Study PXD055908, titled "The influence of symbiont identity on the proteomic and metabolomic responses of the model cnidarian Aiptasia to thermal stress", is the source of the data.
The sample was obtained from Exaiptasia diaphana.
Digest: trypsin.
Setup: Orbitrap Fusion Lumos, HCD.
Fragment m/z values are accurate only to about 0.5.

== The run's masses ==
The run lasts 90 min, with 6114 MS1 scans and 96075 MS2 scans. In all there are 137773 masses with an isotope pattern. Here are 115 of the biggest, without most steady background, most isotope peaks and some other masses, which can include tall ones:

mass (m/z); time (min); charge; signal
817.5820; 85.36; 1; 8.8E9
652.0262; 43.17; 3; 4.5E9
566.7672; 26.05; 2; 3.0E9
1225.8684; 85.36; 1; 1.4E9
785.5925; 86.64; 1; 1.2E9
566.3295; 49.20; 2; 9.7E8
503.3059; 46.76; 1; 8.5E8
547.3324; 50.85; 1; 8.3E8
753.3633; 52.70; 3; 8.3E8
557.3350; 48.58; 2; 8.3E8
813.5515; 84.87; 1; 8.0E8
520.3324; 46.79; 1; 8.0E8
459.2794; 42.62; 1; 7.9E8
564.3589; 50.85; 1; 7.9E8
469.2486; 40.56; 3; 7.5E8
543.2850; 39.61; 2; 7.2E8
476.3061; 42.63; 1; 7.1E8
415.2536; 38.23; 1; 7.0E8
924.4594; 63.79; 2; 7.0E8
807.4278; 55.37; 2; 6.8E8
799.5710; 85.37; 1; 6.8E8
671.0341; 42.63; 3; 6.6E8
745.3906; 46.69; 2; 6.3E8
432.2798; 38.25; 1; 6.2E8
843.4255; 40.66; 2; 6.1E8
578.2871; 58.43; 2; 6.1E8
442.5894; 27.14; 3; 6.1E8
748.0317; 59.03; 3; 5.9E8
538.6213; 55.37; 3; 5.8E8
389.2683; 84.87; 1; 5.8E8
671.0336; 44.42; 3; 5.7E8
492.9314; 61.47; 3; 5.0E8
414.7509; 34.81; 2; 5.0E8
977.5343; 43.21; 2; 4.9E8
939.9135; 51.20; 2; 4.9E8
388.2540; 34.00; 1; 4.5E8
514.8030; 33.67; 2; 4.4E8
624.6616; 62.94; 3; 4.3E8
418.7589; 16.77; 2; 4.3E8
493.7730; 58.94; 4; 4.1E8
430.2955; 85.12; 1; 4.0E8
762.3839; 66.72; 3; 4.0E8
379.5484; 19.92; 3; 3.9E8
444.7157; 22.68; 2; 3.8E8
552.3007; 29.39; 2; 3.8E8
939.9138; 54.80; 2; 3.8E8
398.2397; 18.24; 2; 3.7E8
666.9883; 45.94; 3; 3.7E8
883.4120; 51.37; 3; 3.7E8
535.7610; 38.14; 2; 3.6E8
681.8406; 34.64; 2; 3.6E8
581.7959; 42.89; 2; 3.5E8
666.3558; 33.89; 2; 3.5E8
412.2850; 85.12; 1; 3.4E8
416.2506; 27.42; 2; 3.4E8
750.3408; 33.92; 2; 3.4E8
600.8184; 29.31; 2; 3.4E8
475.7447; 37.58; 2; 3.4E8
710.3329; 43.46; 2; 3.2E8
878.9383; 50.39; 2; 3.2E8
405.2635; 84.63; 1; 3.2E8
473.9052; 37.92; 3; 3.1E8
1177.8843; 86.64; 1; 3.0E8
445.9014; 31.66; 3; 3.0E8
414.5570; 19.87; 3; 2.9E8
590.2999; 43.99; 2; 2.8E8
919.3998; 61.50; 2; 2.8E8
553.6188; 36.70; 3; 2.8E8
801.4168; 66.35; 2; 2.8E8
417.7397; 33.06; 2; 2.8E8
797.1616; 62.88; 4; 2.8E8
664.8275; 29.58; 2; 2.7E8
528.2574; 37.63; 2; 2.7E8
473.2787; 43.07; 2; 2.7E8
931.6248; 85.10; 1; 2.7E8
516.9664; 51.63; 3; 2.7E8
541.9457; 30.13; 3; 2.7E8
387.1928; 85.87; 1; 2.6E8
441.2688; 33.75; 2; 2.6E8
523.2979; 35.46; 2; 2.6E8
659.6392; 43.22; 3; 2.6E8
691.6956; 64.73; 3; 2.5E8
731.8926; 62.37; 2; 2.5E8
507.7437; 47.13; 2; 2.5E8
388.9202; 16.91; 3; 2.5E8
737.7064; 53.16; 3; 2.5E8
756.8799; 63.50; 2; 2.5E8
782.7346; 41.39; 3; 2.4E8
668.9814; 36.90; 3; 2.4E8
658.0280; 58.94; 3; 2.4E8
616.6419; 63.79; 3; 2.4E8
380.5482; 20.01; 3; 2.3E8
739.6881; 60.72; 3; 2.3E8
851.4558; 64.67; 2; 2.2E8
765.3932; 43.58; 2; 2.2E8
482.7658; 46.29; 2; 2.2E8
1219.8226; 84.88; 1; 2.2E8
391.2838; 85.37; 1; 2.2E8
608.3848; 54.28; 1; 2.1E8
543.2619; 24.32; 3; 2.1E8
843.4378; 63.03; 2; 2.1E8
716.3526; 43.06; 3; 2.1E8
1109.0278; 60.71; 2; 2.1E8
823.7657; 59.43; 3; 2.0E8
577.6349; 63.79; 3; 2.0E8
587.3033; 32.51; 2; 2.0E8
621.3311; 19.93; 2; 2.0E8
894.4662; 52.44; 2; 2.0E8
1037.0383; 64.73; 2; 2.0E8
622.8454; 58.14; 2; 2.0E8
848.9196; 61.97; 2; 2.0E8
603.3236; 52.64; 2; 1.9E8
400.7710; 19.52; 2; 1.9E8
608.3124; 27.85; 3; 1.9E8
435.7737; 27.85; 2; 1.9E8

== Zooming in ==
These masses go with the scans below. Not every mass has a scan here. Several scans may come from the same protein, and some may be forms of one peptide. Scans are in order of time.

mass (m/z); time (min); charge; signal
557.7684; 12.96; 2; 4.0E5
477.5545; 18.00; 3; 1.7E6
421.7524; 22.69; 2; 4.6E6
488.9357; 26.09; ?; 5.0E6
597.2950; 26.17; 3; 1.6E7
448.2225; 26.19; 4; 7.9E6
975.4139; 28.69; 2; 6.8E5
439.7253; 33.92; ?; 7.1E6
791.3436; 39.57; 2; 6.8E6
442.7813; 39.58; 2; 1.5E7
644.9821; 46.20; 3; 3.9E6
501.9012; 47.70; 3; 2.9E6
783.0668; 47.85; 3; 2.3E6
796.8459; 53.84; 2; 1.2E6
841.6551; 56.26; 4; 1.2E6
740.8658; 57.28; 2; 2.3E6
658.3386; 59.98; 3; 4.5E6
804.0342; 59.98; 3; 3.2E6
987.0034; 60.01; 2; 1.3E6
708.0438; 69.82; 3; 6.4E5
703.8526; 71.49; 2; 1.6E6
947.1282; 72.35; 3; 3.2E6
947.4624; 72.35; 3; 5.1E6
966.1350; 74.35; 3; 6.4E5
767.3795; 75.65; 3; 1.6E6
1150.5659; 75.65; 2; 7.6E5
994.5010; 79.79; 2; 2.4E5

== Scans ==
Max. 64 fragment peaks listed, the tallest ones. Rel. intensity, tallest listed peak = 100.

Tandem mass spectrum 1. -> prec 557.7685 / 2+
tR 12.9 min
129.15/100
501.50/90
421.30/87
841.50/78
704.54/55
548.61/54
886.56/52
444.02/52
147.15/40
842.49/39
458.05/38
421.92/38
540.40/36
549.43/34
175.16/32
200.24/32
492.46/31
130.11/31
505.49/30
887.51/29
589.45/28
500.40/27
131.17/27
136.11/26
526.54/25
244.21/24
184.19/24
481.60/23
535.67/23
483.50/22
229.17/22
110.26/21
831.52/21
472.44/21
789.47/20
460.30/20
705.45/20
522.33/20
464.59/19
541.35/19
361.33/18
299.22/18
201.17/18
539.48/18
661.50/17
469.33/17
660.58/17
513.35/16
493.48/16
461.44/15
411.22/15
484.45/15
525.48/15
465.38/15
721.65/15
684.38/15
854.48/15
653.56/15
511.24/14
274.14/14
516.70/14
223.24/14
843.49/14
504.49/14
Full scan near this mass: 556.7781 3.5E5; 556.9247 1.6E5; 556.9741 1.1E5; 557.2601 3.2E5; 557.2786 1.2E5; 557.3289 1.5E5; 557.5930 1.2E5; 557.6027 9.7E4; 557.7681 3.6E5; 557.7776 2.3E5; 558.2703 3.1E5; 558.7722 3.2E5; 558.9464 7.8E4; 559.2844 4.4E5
Assignment: LC(cam)HDEVVSR (high)
Protein: Arsenite methyltransferase (A0A913WPN4)
Peak assignments: y1 (175.16) | y3 (361.33) | y4 (460.30) | y5 (589.45) | y6 (704.54) | y7 (841.50) | y7++ (421.30) | y8++ (501.50) | b2 (274.14) | b3 (411.22) | y2-H2O (244.21) | p-H2O++ (548.61) | H immonium (110.26) | y6 13C (705.45) | y7 13C (842.49)

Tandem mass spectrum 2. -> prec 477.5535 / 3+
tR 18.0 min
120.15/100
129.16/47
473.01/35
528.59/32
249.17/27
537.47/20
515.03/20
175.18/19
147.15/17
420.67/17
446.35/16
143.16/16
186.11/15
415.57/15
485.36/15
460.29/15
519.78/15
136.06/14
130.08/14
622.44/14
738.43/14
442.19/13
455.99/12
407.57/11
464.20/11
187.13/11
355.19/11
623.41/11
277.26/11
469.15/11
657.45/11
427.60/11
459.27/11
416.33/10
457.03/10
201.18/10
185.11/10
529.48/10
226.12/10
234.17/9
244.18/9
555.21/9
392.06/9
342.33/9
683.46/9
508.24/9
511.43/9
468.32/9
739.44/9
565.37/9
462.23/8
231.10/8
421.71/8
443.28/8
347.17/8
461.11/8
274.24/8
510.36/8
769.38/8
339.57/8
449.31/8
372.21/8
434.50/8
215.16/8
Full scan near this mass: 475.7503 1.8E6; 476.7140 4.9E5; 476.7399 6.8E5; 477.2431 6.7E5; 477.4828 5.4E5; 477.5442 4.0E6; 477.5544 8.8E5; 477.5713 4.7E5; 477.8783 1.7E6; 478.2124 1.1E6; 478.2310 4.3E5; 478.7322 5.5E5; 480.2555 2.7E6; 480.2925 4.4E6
Assignment: no reliable match

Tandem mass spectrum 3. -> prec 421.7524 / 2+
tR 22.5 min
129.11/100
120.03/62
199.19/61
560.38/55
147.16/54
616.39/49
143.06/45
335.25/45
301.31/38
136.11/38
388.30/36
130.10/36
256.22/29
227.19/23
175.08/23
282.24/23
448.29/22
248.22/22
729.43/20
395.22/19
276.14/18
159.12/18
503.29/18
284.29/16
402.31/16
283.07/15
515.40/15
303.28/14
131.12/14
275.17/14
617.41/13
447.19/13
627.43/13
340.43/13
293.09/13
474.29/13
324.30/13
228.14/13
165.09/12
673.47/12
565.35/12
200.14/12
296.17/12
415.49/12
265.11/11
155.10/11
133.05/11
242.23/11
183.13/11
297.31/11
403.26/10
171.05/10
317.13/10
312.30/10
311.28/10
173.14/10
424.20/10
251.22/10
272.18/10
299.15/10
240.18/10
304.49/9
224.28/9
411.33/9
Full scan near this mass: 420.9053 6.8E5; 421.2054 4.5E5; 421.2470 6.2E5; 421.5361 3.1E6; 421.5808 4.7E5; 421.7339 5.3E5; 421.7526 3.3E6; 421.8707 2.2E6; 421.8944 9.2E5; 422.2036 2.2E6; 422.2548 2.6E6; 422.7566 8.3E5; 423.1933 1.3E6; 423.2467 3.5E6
Assignment: IILDSPGK (high)
Protein: UDP-N-acetylglucosamine diphosphorylase (A0A913XAS3)
Peak assignments: y1 (147.16) | y3 (301.31) | y4 (388.30) | y5 (503.29) | y6 (616.39) | y7 (729.43) | b2 (227.19) | b3 (340.43) | y1-H2O (129.11) | a2 (199.19) | a3 (312.30) | y6 13C (617.41)

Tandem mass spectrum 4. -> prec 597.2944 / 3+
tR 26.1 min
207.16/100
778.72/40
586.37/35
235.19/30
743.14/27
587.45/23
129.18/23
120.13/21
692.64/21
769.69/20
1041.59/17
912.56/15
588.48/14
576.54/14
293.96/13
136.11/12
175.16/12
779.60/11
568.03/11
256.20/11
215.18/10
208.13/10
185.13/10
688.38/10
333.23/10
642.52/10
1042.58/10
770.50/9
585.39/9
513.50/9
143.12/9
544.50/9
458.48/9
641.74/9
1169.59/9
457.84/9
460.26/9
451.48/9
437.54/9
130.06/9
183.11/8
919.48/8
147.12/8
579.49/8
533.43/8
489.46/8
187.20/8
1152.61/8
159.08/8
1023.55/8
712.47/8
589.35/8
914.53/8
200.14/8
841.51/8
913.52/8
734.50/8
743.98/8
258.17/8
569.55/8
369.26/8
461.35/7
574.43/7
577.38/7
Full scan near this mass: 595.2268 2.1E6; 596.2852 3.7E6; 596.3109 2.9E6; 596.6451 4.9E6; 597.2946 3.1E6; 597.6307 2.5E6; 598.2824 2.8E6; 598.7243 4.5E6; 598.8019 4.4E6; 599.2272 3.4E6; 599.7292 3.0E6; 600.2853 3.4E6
Assignment: SFATTLQEAENHKGEK (very high)
Protein: UDP-N-acetylglucosamine diphosphorylase (A0A913XAS3)
Peak assignments: y1 (147.12) | y3 (333.23) | y6 (712.47) | y7 (841.51) | y8 (912.56) | y9 (1041.59) | y10 (1169.59) | y10++ (585.39) | y11++ (641.74) | y12++ (692.64) | y13++ (743.14) | y14++ (778.72) | b2 (235.19) | y1-H2O (129.18) | y2-H2O (258.17) | a2 (207.16) | F immonium (120.13) | y8 13C (913.52) | y9 13C (1042.58)

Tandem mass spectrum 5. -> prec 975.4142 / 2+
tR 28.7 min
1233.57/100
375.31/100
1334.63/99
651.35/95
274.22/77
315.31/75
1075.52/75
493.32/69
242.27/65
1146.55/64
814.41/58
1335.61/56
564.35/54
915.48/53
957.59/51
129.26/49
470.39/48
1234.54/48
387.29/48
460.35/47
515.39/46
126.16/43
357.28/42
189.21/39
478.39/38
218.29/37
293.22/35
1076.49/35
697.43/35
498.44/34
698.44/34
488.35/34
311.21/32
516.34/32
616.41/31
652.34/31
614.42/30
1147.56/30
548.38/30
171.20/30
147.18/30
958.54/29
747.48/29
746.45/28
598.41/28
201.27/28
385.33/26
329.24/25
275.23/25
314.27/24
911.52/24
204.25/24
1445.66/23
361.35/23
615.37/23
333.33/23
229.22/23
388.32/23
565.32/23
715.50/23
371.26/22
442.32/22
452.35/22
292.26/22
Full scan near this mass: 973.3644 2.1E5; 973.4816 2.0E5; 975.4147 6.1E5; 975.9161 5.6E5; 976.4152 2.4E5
Assignment: TSADLQTSAC(cam)TYSAC(cam)DAK (very high)
Protein: Arsenite methyltransferase (A0A913WPN4)
Peak assignments: y1 (147.18) | y2 (218.29) | y3 (333.33) | y4 (493.32) | y5 (564.35) | y6 (651.35) | y7 (814.41) | y8 (915.48) | y9 (1075.52) | y10 (1146.55) | y11 (1233.57) | y12 (1334.63) | b2 (189.21) | b4 (375.31) | b5 (488.35) | b6 (616.41) | y1-H2O (129.26) | y2-NH3 (201.27) | y13-NH3 (1445.66) | b2-H2O (171.20) | b3-H2O (242.27) | b4-H2O (357.28) | b5-H2O (470.39) | b6-H2O (598.41) | a5 (460.35) | y5 13C (565.32) | y6 13C (652.34) | y9 13C (1076.49) | y10 13C (1147.56) | y11 13C (1234.54) | y12 13C (1335.61)

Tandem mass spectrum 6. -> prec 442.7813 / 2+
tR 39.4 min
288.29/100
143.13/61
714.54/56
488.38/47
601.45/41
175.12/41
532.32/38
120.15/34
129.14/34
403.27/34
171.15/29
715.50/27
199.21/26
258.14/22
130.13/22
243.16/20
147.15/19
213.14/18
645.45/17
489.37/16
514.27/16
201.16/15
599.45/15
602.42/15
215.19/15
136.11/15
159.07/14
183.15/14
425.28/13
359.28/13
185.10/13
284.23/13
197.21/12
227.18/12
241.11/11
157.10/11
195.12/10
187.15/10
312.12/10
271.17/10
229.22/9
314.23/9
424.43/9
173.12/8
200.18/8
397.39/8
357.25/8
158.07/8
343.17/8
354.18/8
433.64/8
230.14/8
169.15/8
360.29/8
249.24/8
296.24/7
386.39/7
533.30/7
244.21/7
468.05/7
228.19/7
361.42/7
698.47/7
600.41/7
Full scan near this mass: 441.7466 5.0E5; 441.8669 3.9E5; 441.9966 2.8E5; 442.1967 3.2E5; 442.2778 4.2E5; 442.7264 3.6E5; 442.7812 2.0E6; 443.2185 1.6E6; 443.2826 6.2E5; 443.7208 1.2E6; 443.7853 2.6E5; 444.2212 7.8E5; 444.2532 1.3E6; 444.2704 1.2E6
Assignment: AVLIEALR (very high)
Protein: Arsenite methyltransferase (A0A913WPN4)
Peak assignments: y1 (175.12) | y2 (288.29) | y3 (359.28) | y4 (488.38) | y5 (601.45) | y6 (714.54) | b2 (171.15) | b3 (284.23) | b4 (397.39) | a2 (143.13) | y4 13C (489.37) | y5 13C (602.42) | y6 13C (715.50)

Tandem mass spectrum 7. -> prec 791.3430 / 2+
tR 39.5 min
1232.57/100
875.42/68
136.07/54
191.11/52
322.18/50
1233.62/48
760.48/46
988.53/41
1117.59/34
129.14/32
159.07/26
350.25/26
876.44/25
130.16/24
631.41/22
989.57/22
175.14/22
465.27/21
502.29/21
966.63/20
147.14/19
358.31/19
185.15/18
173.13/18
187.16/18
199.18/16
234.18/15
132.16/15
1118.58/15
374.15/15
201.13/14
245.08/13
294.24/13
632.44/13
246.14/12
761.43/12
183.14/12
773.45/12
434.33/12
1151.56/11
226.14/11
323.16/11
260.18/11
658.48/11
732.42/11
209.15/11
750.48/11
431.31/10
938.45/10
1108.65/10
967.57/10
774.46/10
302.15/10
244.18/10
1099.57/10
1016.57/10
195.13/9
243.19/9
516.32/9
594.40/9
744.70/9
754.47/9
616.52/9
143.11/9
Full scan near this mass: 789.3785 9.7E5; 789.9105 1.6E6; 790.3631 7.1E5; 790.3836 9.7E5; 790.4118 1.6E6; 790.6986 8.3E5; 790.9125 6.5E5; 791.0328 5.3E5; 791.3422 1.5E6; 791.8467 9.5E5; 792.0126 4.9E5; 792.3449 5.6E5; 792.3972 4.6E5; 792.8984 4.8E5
Assignment: YWDELDEEQQAR (very high)
Protein: UDP-N-acetylglucosamine diphosphorylase (A0A913XAS3)
Peak assignments: y1 (175.14) | y3 (374.15) | y4 (502.29) | y5 (631.41) | y6 (760.48) | y7 (875.42) | y8 (988.53) | y9 (1117.59) | y10 (1232.57) | b2 (350.25) | b3 (465.27) | b4 (594.40) | y9-H2O (1099.57) | a2 (322.18) | W immonium (159.07) | y6 13C (761.43) | y7 13C (876.44) | y8 13C (989.57) | y9 13C (1118.58) | y10 13C (1233.62)

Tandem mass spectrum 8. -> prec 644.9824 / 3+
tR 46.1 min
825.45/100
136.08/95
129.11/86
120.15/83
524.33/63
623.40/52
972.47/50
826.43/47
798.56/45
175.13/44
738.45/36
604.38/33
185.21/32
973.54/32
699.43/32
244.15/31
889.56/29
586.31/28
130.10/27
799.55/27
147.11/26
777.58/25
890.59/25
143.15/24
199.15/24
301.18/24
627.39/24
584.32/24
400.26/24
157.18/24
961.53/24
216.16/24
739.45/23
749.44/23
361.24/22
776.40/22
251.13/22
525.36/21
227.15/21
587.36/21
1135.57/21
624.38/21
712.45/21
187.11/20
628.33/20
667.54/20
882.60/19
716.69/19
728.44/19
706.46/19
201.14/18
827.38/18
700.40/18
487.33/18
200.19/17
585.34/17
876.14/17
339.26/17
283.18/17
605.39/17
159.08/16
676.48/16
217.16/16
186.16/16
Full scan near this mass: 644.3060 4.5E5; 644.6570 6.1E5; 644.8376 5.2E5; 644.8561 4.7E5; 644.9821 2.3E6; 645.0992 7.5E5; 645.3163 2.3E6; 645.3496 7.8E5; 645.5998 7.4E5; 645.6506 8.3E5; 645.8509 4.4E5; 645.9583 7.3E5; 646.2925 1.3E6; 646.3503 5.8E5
Assignment: VLKDGGEVYFSDVYADR (very high)
Protein: Arsenite methyltransferase (A0A913WPN4)
Peak assignments: y1 (175.13) | y3 (361.24) | y4 (524.33) | y5 (623.40) | y6 (738.45) | y7 (825.45) | y8 (972.47) | y9 (1135.57) | b7 (699.43) | b8 (798.56) | b9 (961.53) | y1-H2O (157.18) | a2 (185.21) | F immonium (120.15) | Y immonium (136.08) | y4 13C (525.36) | y5 13C (624.38) | b7 13C (700.40) | b8 13C (799.55) | y7 13C (826.43) | y8 13C (973.54)

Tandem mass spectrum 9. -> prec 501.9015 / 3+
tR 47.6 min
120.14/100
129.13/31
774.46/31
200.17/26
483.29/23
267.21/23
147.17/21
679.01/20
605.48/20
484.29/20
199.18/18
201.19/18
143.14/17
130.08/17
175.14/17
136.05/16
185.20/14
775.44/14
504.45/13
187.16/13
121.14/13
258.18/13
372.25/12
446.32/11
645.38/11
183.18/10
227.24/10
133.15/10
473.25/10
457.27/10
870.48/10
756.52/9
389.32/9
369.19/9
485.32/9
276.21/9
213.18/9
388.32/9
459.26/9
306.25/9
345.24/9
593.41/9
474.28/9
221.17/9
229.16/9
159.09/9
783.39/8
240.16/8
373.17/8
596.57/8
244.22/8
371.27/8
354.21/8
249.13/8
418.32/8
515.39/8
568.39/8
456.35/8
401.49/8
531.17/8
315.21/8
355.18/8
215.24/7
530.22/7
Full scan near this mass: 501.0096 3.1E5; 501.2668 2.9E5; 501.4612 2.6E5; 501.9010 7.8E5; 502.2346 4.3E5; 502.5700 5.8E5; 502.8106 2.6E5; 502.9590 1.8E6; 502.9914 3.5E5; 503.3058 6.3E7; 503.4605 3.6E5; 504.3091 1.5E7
Assignment: FFSDHNYFGLEK (very high)
Protein: UDP-N-acetylglucosamine diphosphorylase (A0A913XAS3)
Peak assignments: y1 (147.17) | y2 (276.21) | y3 (389.32) | y4 (446.32) | y5 (593.41) | y6 (756.52) | y7 (870.48) | y8++ (504.45) | y10++ (605.48) | y11++ (679.01) | b4++ (249.13) | b7++ (456.35) | b8++ (530.22) | y1-H2O (129.13) | y2-H2O (258.18) | y3-H2O (371.27) | y3-NH3 (372.25) | a2 (267.21) | a3 (354.21) | F immonium (120.14) | Y immonium (136.05)

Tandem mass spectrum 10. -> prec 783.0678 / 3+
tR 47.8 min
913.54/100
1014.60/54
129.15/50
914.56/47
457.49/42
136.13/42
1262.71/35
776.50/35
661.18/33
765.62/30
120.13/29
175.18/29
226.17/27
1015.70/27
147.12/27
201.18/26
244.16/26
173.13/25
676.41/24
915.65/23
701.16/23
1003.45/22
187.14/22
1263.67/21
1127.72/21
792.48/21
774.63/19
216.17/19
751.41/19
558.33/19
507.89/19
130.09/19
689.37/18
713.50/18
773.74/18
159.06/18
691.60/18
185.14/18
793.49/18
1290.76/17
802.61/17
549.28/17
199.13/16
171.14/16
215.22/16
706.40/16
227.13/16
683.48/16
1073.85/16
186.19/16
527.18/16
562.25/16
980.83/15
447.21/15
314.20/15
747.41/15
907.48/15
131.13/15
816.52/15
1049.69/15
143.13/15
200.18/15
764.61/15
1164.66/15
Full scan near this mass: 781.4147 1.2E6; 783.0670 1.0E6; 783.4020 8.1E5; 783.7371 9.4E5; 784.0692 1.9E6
Assignment: LSSGGDNLGQQYLTPEEVVGKR (very high)
Protein: Uridine 5'-monophosphate synthase (A0A913WXL1)
Peak assignments: y1 (175.18) | y5 (558.33) | y7 (816.52) | y8 (913.54) | y8++ (457.49) | y9 (1014.60) | y9++ (507.89) | y10 (1127.72) | y11 (1290.76) | y14++ (802.61) | b2 (201.18) | a2 (173.13) | Y immonium (136.13) | y8 13C (914.56) | y9 13C (1015.70)

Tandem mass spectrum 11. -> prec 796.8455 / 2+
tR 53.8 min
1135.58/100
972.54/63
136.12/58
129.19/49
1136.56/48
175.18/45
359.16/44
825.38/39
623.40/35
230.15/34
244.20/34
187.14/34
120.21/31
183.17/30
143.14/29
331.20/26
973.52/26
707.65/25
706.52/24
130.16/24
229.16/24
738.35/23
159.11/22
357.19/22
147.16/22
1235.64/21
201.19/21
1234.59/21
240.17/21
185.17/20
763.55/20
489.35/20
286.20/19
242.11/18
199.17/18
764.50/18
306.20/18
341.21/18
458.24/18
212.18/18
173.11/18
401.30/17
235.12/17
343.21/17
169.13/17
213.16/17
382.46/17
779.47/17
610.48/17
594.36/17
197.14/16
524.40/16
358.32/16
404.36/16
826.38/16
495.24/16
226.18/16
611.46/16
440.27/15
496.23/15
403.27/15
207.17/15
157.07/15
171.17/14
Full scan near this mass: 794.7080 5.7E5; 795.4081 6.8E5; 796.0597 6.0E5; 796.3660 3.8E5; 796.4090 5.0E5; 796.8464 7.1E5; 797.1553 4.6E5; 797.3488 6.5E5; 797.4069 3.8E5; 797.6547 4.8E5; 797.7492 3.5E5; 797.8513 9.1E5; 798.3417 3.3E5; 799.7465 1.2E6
Compared with scan 8, this peptide measures about 340.25 Da lighter. The peaks in common include scan 8's y1, y4, y5, y6, y7, y8 and y9. Shifted by that mass: scan 8's b7 to 359.16 (b4 here), b8 to 458.24 (b5 here).
Assignment: DGGEVYFSDVYADR (very high)
Protein: Arsenite methyltransferase (A0A913WPN4)
Peak assignments: y1 (175.18) | y4 (524.40) | y5 (623.40) | y6 (738.35) | y7 (825.38) | y8 (972.54) | y9 (1135.58) | y10 (1234.59) | b2 (173.11) | b3 (230.15) | b4 (359.16) | b5 (458.24) | y1-H2O (157.07) | y3-H2O (343.21) | b3-H2O (212.18) | b4-H2O (341.21) | b5-H2O (440.27) | a4 (331.20) | F immonium (120.21) | Y immonium (136.12) | y7 13C (826.38) | y8 13C (973.52) | y9 13C (1136.56)

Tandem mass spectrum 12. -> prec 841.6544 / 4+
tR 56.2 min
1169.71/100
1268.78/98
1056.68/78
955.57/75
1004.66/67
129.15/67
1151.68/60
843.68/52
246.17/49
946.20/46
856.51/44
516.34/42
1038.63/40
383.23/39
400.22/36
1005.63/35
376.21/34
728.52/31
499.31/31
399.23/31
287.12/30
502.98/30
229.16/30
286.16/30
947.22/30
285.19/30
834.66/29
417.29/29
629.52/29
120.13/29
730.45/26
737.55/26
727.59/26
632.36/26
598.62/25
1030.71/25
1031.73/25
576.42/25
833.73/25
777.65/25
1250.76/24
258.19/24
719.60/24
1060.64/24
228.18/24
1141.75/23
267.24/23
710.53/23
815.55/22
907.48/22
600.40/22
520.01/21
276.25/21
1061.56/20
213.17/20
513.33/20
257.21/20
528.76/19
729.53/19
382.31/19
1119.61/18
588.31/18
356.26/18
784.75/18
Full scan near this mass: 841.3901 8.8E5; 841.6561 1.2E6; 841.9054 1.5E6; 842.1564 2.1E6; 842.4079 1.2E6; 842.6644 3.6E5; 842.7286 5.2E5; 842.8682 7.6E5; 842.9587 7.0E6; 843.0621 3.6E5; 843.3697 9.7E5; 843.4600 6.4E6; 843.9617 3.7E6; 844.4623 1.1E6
Assignment: HFDISSKPSSATSQPDPYDIADPFKGLGEEK (very high)
Protein: Arsenite methyltransferase (A0A913WPN4)
Peak assignments: y2 (276.25) | y6 (632.36) | y8 (907.48) | y9 (1004.66) | y9++ (502.98) | y10 (1119.61) | y17++ (946.20) | b2 (285.19) | b3 (400.22) | b4 (513.33) | b5 (600.40) | b7 (815.55) | b14++ (737.55) | b16++ (843.68) | y1-H2O (129.15) | y2-H2O (258.19) | b2-H2O (267.24) | b16-H2O++ (834.66) | a2 or b4++ (257.21) | F immonium (120.13) | y9 13C (1005.63)

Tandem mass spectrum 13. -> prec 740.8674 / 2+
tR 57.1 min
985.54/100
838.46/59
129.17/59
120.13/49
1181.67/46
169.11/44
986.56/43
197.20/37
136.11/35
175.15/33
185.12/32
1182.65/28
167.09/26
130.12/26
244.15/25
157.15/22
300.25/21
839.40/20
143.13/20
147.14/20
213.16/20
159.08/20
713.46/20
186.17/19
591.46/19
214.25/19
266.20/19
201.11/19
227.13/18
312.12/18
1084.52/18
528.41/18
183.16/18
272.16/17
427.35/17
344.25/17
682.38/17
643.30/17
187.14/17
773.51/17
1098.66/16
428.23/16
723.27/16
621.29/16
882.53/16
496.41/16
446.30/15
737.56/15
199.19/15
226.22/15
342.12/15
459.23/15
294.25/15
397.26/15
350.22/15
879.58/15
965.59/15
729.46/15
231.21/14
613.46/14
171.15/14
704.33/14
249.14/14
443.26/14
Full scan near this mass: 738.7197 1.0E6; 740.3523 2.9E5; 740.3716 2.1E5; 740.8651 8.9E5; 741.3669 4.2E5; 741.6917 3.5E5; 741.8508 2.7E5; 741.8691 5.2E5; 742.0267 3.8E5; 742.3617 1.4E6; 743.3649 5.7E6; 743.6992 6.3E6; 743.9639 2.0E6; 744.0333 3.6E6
Assignment: LADPVFVGFC(cam)AER (very high)
Protein: UDP-N-acetylglucosamine diphosphorylase (A0A913XAS3)
Peak assignments: y1 (175.15) | y5 (682.38) | y7 (838.46) | y8 (985.54) | y9 (1084.52) | y10 (1181.67) | y10++ (591.46) | b2 (185.12) | b3 (300.25) | b4 (397.26) | b5 (496.41) | b6 (643.30) | b2-H2O (167.09) | a3 (272.16) | a2 or y1-H2O (157.15) | F immonium (120.13) | y7 13C (839.40) | y8 13C (986.56) | y10 13C (1182.65)

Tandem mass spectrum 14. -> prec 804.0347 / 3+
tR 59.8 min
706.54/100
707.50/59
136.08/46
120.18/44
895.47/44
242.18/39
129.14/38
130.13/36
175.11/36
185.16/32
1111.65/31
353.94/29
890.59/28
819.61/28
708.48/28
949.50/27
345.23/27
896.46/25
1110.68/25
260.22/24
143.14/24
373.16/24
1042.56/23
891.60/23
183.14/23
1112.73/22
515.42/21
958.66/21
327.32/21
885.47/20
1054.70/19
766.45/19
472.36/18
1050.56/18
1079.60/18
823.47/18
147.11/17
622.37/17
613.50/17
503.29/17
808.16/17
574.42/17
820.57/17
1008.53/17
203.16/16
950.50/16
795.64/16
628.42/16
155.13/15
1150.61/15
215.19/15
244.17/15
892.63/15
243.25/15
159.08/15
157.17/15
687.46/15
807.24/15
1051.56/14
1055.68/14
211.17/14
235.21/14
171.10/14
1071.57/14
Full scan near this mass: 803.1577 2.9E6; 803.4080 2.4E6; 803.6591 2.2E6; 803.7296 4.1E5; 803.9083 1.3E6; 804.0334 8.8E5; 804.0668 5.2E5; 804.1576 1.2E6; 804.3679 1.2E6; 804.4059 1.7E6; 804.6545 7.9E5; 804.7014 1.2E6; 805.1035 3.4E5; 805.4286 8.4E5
Assignment: no peptide assigned

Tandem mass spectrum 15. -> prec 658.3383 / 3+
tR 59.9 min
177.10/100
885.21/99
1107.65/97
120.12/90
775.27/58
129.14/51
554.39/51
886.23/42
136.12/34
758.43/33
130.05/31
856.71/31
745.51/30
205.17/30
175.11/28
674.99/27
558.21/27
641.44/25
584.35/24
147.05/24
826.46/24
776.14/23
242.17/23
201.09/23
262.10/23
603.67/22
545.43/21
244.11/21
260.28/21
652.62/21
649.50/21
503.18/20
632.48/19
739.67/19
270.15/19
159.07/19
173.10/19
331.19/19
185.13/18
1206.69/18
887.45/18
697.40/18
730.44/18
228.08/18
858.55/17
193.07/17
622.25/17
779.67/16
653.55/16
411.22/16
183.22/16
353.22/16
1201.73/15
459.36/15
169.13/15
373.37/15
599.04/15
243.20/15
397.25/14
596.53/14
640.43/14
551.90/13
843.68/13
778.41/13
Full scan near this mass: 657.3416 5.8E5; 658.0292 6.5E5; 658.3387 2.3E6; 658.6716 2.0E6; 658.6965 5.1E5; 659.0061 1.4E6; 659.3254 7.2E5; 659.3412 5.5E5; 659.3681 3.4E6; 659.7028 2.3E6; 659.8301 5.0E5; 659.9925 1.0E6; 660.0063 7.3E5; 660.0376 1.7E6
Assignment: GFGYAEFADKESLVQALK (very high)
Protein: RRM domain-containing protein (A0A913Y092)
Peak assignments: y1 (147.05) | y2 (260.28) | y3 (331.19) | y4 (459.36) | y5 (558.21) | y7 (758.43) | y8 (887.45) | y11 (1201.73) | y12++ (674.99) | y13++ (739.67) | y14++ (775.27) | y15++ (856.71) | y16++ (885.21) | b2 (205.17) | b3 (262.10) | y1-H2O (129.14) | y2-H2O (242.17) | b3-H2O (244.11) | a2 (177.10) | p-H2O+++ (652.62) | F immonium (120.12) | Y immonium (136.12)

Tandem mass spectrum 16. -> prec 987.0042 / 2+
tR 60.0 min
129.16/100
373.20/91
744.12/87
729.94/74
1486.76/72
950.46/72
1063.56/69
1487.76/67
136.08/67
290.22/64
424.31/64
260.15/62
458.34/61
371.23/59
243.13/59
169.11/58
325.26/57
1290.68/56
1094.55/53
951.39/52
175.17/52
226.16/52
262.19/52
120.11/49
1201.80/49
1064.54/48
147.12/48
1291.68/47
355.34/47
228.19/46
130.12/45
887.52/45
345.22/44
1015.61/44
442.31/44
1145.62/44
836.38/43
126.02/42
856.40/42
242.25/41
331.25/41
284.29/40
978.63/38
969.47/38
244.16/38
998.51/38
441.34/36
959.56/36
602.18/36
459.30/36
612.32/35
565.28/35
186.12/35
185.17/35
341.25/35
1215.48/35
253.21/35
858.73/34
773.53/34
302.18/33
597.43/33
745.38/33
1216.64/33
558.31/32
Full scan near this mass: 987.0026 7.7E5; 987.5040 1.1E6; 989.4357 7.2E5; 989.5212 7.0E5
Same neutral mass as scan 15, in a different charge state and at about the same time. Recurring here: that scan's b3, y1, y2, y3, y5, y8 and y11.
Assignment: GFGYAEFADKESLVQALK (very high)
Protein: RRM domain-containing protein (A0A913Y092)
Peak assignments: y1 (147.12) | y2 (260.15) | y3 (331.25) | y5 (558.31) | y8 (887.52) | y9 (1015.61) | y11 (1201.80) | b3 (262.19) | b11 (1215.48) | y1-H2O (129.16) | y2-H2O (242.25) | y4-H2O (441.34) | F immonium (120.11) | Y immonium (136.08) | b11 13C (1216.64)

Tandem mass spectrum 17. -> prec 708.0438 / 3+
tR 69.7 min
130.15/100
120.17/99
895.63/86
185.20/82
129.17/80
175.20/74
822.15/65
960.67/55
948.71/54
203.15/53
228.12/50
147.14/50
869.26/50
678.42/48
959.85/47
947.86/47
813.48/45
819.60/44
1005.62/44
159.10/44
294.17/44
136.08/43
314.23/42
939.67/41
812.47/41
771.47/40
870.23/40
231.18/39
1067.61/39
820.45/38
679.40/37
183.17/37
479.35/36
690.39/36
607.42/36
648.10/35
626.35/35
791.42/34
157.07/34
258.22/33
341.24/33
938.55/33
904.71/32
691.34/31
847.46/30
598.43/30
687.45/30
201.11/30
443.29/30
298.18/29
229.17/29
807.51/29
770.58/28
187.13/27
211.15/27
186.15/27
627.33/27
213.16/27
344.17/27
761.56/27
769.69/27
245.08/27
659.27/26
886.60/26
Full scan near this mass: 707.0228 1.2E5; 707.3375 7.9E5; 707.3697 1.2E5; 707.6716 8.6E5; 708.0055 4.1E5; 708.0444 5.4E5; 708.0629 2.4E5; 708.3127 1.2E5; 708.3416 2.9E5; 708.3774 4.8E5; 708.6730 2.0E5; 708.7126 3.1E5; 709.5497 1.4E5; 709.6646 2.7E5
Assignment: INSAVVEDVKEFLAANQFK (very high)
Protein: Uridine 5'-monophosphate synthase (A0A913WXL1)
Peak assignments: y1 (147.14) | y2 (294.17) | y5 (607.42) | y6 (678.42) | y7 (791.42) | y8 (938.55) | y9 (1067.61) | y10++ (598.43) | y11++ (648.10) | y13++ (769.69) | y14++ (819.60) | y15++ (869.26) | y16++ (904.71) | y17++ (947.86) | b2 (228.12) | b2-NH3 (211.15) | b3-NH3 (298.18) | F immonium (120.17)

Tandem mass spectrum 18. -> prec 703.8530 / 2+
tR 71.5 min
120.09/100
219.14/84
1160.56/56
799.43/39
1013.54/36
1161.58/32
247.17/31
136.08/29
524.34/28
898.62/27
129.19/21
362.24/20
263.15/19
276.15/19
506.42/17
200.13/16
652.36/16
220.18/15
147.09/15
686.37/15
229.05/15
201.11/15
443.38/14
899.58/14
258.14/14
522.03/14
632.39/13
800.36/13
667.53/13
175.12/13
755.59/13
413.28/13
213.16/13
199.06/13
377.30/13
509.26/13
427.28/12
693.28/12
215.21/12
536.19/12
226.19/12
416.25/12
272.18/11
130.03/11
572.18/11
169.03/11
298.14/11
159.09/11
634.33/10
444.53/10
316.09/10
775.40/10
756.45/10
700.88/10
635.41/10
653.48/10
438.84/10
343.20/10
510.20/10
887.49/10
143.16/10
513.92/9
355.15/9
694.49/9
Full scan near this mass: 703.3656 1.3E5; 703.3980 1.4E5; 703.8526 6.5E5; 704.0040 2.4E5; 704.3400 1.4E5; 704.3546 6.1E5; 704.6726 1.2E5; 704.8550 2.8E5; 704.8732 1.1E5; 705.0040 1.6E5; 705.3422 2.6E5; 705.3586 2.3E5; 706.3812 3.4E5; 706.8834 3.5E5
Assignment: FVFDVFQFTEK (very high)
Protein: UDP-N-acetylglucosamine diphosphorylase (A0A913XAS3)
Peak assignments: y1 (147.09) | y2 (276.15) | y3 (377.30) | y4 (524.34) | y5 (652.36) | y6 (799.43) | y7 (898.62) | y8 (1013.54) | y9 (1160.56) | b2 (247.17) | b4 (509.26) | y1-H2O (129.19) | y2-H2O (258.14) | y5-H2O (634.33) | a2 (219.14) | y6 13C (800.36) | y7 13C (899.58) | y9 13C (1161.58)

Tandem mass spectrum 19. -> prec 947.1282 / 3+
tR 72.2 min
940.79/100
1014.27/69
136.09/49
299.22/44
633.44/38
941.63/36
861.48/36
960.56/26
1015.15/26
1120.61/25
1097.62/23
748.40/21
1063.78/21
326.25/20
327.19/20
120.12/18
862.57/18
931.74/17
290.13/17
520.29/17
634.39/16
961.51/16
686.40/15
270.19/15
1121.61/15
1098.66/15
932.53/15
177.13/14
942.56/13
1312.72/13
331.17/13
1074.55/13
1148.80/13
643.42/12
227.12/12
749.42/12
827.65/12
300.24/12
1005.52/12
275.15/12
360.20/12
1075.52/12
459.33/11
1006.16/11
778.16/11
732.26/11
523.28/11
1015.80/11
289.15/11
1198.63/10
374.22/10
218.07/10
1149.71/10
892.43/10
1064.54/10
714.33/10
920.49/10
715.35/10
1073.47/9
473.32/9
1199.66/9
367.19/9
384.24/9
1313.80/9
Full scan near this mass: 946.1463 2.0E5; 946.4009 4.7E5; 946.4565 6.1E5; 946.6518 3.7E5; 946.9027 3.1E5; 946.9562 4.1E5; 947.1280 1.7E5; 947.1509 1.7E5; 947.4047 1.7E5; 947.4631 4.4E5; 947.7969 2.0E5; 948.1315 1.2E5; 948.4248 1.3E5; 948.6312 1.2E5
Assignment: YYGC(cam)GLVFPEVLENTHVLDLGSGSGR (very high)
Protein: Arsenite methyltransferase (A0A913WPN4)
Peak assignments: y6 (520.29) | y7 (633.44) | y8 (748.40) | y9 (861.48) | y10 (960.56) | y11 (1097.62) | y12 (1198.63) | y13 (1312.72) | y15++ (778.16) | y16++ (827.65) | y19++ (1014.27) | y20++ (1063.78) | y22++ (1148.80) | b3 (384.24) | b6 (714.33) | a2 (299.22) | y18++ or b16++ (940.79) | F immonium (120.12) | Y immonium (136.09) | y7 13C (634.39) | y8 13C (749.42) | y9 13C (862.57) | y10 13C (961.51) | y11 13C (1098.66) | y12 13C (1199.66) | y13 13C (1313.80)

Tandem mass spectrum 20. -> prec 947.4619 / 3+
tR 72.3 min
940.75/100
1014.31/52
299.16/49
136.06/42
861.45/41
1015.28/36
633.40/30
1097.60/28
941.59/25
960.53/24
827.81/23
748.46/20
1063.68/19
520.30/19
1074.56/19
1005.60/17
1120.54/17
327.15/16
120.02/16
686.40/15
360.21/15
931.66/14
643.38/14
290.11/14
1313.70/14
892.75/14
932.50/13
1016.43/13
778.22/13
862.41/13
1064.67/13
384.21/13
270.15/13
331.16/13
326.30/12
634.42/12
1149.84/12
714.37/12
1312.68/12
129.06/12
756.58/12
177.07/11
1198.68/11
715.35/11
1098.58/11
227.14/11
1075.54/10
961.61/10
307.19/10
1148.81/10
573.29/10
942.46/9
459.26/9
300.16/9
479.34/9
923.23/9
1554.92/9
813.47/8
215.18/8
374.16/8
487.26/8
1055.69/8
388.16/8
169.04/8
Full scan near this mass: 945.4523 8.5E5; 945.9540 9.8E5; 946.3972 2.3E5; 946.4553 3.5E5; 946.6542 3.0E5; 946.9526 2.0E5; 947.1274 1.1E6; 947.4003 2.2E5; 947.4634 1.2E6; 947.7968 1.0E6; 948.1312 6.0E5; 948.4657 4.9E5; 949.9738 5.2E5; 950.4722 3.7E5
Assignment: YYGC(cam)GLVFPEVLENTHVLDLGSGSGR via the M+1 peak (very high)
Protein: Arsenite methyltransferase (A0A913WPN4)
Peak assignments: y6 (520.30) | y7 (633.40) | y8 (748.46) | y9 (861.45) | y10 (960.53) | y11 (1097.60) | y12 (1198.68) | y13 (1312.68) | y15 (1554.92) | y15++ (778.22) | y16++ (827.81) | y19++ (1014.31) | y20++ (1063.68) | y21++ (1120.54) | y22++ (1148.81) | b2 (327.15) | b3 (384.21) | b6 (714.37) | b7 (813.47) | y2-NH3 (215.18) | a2 (299.16) | a5 (573.29) | b16-H2O++ or y18-H2O++ (931.66) | y18++ or b16++ (940.75) | F immonium (120.02) | Y immonium (136.06) | y7 13C (634.42) | y9 13C (862.41) | y10 13C (961.61) | y11 13C (1098.58)

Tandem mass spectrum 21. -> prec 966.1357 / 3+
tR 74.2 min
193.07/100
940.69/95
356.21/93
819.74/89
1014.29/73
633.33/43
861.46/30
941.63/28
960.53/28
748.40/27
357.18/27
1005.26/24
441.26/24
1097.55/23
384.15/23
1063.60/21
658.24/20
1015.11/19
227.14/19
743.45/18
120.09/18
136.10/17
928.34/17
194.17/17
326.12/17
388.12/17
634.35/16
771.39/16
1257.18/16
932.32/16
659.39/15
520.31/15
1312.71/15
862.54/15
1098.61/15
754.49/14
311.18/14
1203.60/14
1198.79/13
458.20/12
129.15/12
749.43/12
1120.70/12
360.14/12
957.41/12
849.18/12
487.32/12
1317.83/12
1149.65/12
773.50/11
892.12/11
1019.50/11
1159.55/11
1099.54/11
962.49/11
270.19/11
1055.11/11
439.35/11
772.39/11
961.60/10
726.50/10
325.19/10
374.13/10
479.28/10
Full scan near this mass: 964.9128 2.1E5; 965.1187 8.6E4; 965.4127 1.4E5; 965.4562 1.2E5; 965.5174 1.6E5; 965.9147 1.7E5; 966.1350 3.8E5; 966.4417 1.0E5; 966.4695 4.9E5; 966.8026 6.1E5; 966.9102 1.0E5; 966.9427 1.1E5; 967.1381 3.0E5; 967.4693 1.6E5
Compared with scan 19, the neutral mass is about 57.02 Da heavier. The peaks in common include that scan's y7, y8, y9, y10, y11, y13, y19++ and y20++. Moved by the same mass: scan 19's b3 to 441.26, b6 to 771.39.
Assignment: (cam)-YYGC(cam)GLVFPEVLENTHVLDLGSGSGR (moderate)
Protein: Arsenite methyltransferase (A0A913WPN4), if the peptide is right
Peak assignments: y6 (520.31) | y7 (633.33) | y8 (748.40) | y9 (861.46) | y10 (960.53) | y11 (1097.55) | y13 (1312.71) | y17++ (892.12) | y18++ (940.69) | y19++ (1014.29) | y20++ (1063.60) | y23+++ (819.74) | y24++ (1257.18) | b2 (384.15) | b3 (441.26) | b5 (658.24) | b6 (771.39) | a1 (193.07) | a2 (356.21) | F immonium (120.09) | Y immonium (136.10) | y7 13C (634.35) | y8 13C (749.43) | b6 13C (772.39) | y9 13C (862.54) | y10 13C (961.60) | y11 13C (1098.61)

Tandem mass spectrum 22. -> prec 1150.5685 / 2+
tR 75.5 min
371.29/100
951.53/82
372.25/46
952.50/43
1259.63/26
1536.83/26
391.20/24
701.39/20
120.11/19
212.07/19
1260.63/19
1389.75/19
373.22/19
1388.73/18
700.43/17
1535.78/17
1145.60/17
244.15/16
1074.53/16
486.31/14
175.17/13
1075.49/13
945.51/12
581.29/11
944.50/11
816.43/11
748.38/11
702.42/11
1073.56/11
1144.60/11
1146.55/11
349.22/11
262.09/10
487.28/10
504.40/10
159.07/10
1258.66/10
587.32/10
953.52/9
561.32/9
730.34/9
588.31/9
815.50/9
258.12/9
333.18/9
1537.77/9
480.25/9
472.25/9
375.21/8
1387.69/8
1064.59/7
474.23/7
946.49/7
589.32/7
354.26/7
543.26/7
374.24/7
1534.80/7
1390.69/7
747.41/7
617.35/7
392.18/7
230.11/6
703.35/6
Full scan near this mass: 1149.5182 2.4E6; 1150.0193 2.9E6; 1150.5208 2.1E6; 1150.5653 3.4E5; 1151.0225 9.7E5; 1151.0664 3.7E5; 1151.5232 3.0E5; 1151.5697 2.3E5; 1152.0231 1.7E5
Assignment: ENFILFEQNTIPC(cam)LTFEGK (very high)
Protein: UDP-N-acetylglucosamine diphosphorylase (A0A913XAS3)
Peak assignments: y3 (333.18) | y4 (480.25) | y5 (581.29) | y8 (951.53) | y9 (1064.59) | y13 (1536.83) | b2 (244.15) | b3 (391.20) | b4 (504.40) | b5 (617.35) | y12-H2O (1389.75) | b4-H2O (486.31) | b6-NH3 (747.41) | F immonium (120.11) | b3 13C (392.18) | y8 13C (952.50) | y13 13C (1537.77)

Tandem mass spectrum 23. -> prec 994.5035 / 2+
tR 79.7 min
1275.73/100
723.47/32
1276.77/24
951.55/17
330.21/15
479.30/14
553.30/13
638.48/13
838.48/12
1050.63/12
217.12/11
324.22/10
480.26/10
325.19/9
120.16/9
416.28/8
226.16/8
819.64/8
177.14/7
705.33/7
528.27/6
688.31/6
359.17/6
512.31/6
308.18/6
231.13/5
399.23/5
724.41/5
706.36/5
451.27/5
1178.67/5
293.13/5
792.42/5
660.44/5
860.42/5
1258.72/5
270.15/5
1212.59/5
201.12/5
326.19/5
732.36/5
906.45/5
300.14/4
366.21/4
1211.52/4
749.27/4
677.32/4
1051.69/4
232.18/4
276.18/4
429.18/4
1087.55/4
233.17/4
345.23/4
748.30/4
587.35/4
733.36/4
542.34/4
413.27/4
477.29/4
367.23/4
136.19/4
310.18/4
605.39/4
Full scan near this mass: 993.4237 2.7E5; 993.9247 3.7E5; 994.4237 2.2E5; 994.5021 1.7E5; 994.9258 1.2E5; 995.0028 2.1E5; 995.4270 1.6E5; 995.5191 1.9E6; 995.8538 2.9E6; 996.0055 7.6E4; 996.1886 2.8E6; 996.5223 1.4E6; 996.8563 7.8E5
Assignment: no peptide assigned

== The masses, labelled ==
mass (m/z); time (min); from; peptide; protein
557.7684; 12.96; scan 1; LC(cam)HDEVVSR; Arsenite methyltransferase (A0A913WPN4)
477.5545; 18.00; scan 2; unknown; -
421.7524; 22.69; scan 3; IILDSPGK; UDP-N-acetylglucosamine diphosphorylase (A0A913XAS3)
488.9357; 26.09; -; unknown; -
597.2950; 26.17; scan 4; SFATTLQEAENHKGEK; UDP-N-acetylglucosamine diphosphorylase (A0A913XAS3)
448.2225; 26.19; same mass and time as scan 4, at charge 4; SFATTLQEAENHKGEK; UDP-N-acetylglucosamine diphosphorylase (A0A913XAS3)
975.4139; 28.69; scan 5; TSADLQTSAC(cam)TYSAC(cam)DAK; Arsenite methyltransferase (A0A913WPN4)
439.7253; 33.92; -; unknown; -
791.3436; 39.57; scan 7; YWDELDEEQQAR; UDP-N-acetylglucosamine diphosphorylase (A0A913XAS3)
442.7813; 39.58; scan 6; AVLIEALR; Arsenite methyltransferase (A0A913WPN4)
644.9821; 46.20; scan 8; VLKDGGEVYFSDVYADR; Arsenite methyltransferase (A0A913WPN4)
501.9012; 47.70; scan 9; FFSDHNYFGLEK; UDP-N-acetylglucosamine diphosphorylase (A0A913XAS3)
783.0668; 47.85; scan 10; LSSGGDNLGQQYLTPEEVVGKR; Uridine 5'-monophosphate synthase (A0A913WXL1)
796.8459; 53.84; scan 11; DGGEVYFSDVYADR; Arsenite methyltransferase (A0A913WPN4)
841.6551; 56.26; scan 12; HFDISSKPSSATSQPDPYDIADPFKGLGEEK; Arsenite methyltransferase (A0A913WPN4)
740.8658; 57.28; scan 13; LADPVFVGFC(cam)AER; UDP-N-acetylglucosamine diphosphorylase (A0A913XAS3)
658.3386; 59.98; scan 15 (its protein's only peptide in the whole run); GFGYAEFADKESLVQALK; RRM domain-containing protein (A0A913Y092) (rests on one peptide)
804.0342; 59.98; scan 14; unknown; -
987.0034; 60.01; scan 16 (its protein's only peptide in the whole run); GFGYAEFADKESLVQALK; RRM domain-containing protein (A0A913Y092) (rests on one peptide)
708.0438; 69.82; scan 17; INSAVVEDVKEFLAANQFK; Uridine 5'-monophosphate synthase (A0A913WXL1)
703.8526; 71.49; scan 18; FVFDVFQFTEK; UDP-N-acetylglucosamine diphosphorylase (A0A913XAS3)
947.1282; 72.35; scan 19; YYGC(cam)GLVFPEVLENTHVLDLGSGSGR; Arsenite methyltransferase (A0A913WPN4)
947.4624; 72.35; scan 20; YYGC(cam)GLVFPEVLENTHVLDLGSGSGR via the M+1 peak; Arsenite methyltransferase (A0A913WPN4)
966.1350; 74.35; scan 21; (cam)-YYGC(cam)GLVFPEVLENTHVLDLGSGSGR (uncertain); Arsenite methyltransferase (A0A913WPN4), if the peptide is right
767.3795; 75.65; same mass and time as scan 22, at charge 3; ENFILFEQNTIPC(cam)LTFEGK; UDP-N-acetylglucosamine diphosphorylase (A0A913XAS3)
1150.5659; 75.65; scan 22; ENFILFEQNTIPC(cam)LTFEGK; UDP-N-acetylglucosamine diphosphorylase (A0A913XAS3)
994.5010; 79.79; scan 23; unknown; -

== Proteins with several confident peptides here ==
- Scans 1, 5, 6, 8, 11, 12, 19 and 20: 7 peptides of Arsenite methyltransferase (A0A913WPN4). These scans cover residues 28-45, 57-91, 174-198 and 327-357 of its 369 residues. Scan 21 may belong here too.
- Scans 3, 4, 7, 9, 13, 18 and 22: 7 peptides of UDP-N-acetylglucosamine diphosphorylase (A0A913XAS3). These scans cover residues 37-48, 64-79, 192-230, 274-286 and 396-406 of its 521 residues.
- Scans 10 and 17: 2 peptides of Uridine 5'-monophosphate synthase (A0A913WXL1). These scans cover residues 184-202 and 411-432 of its 469 residues.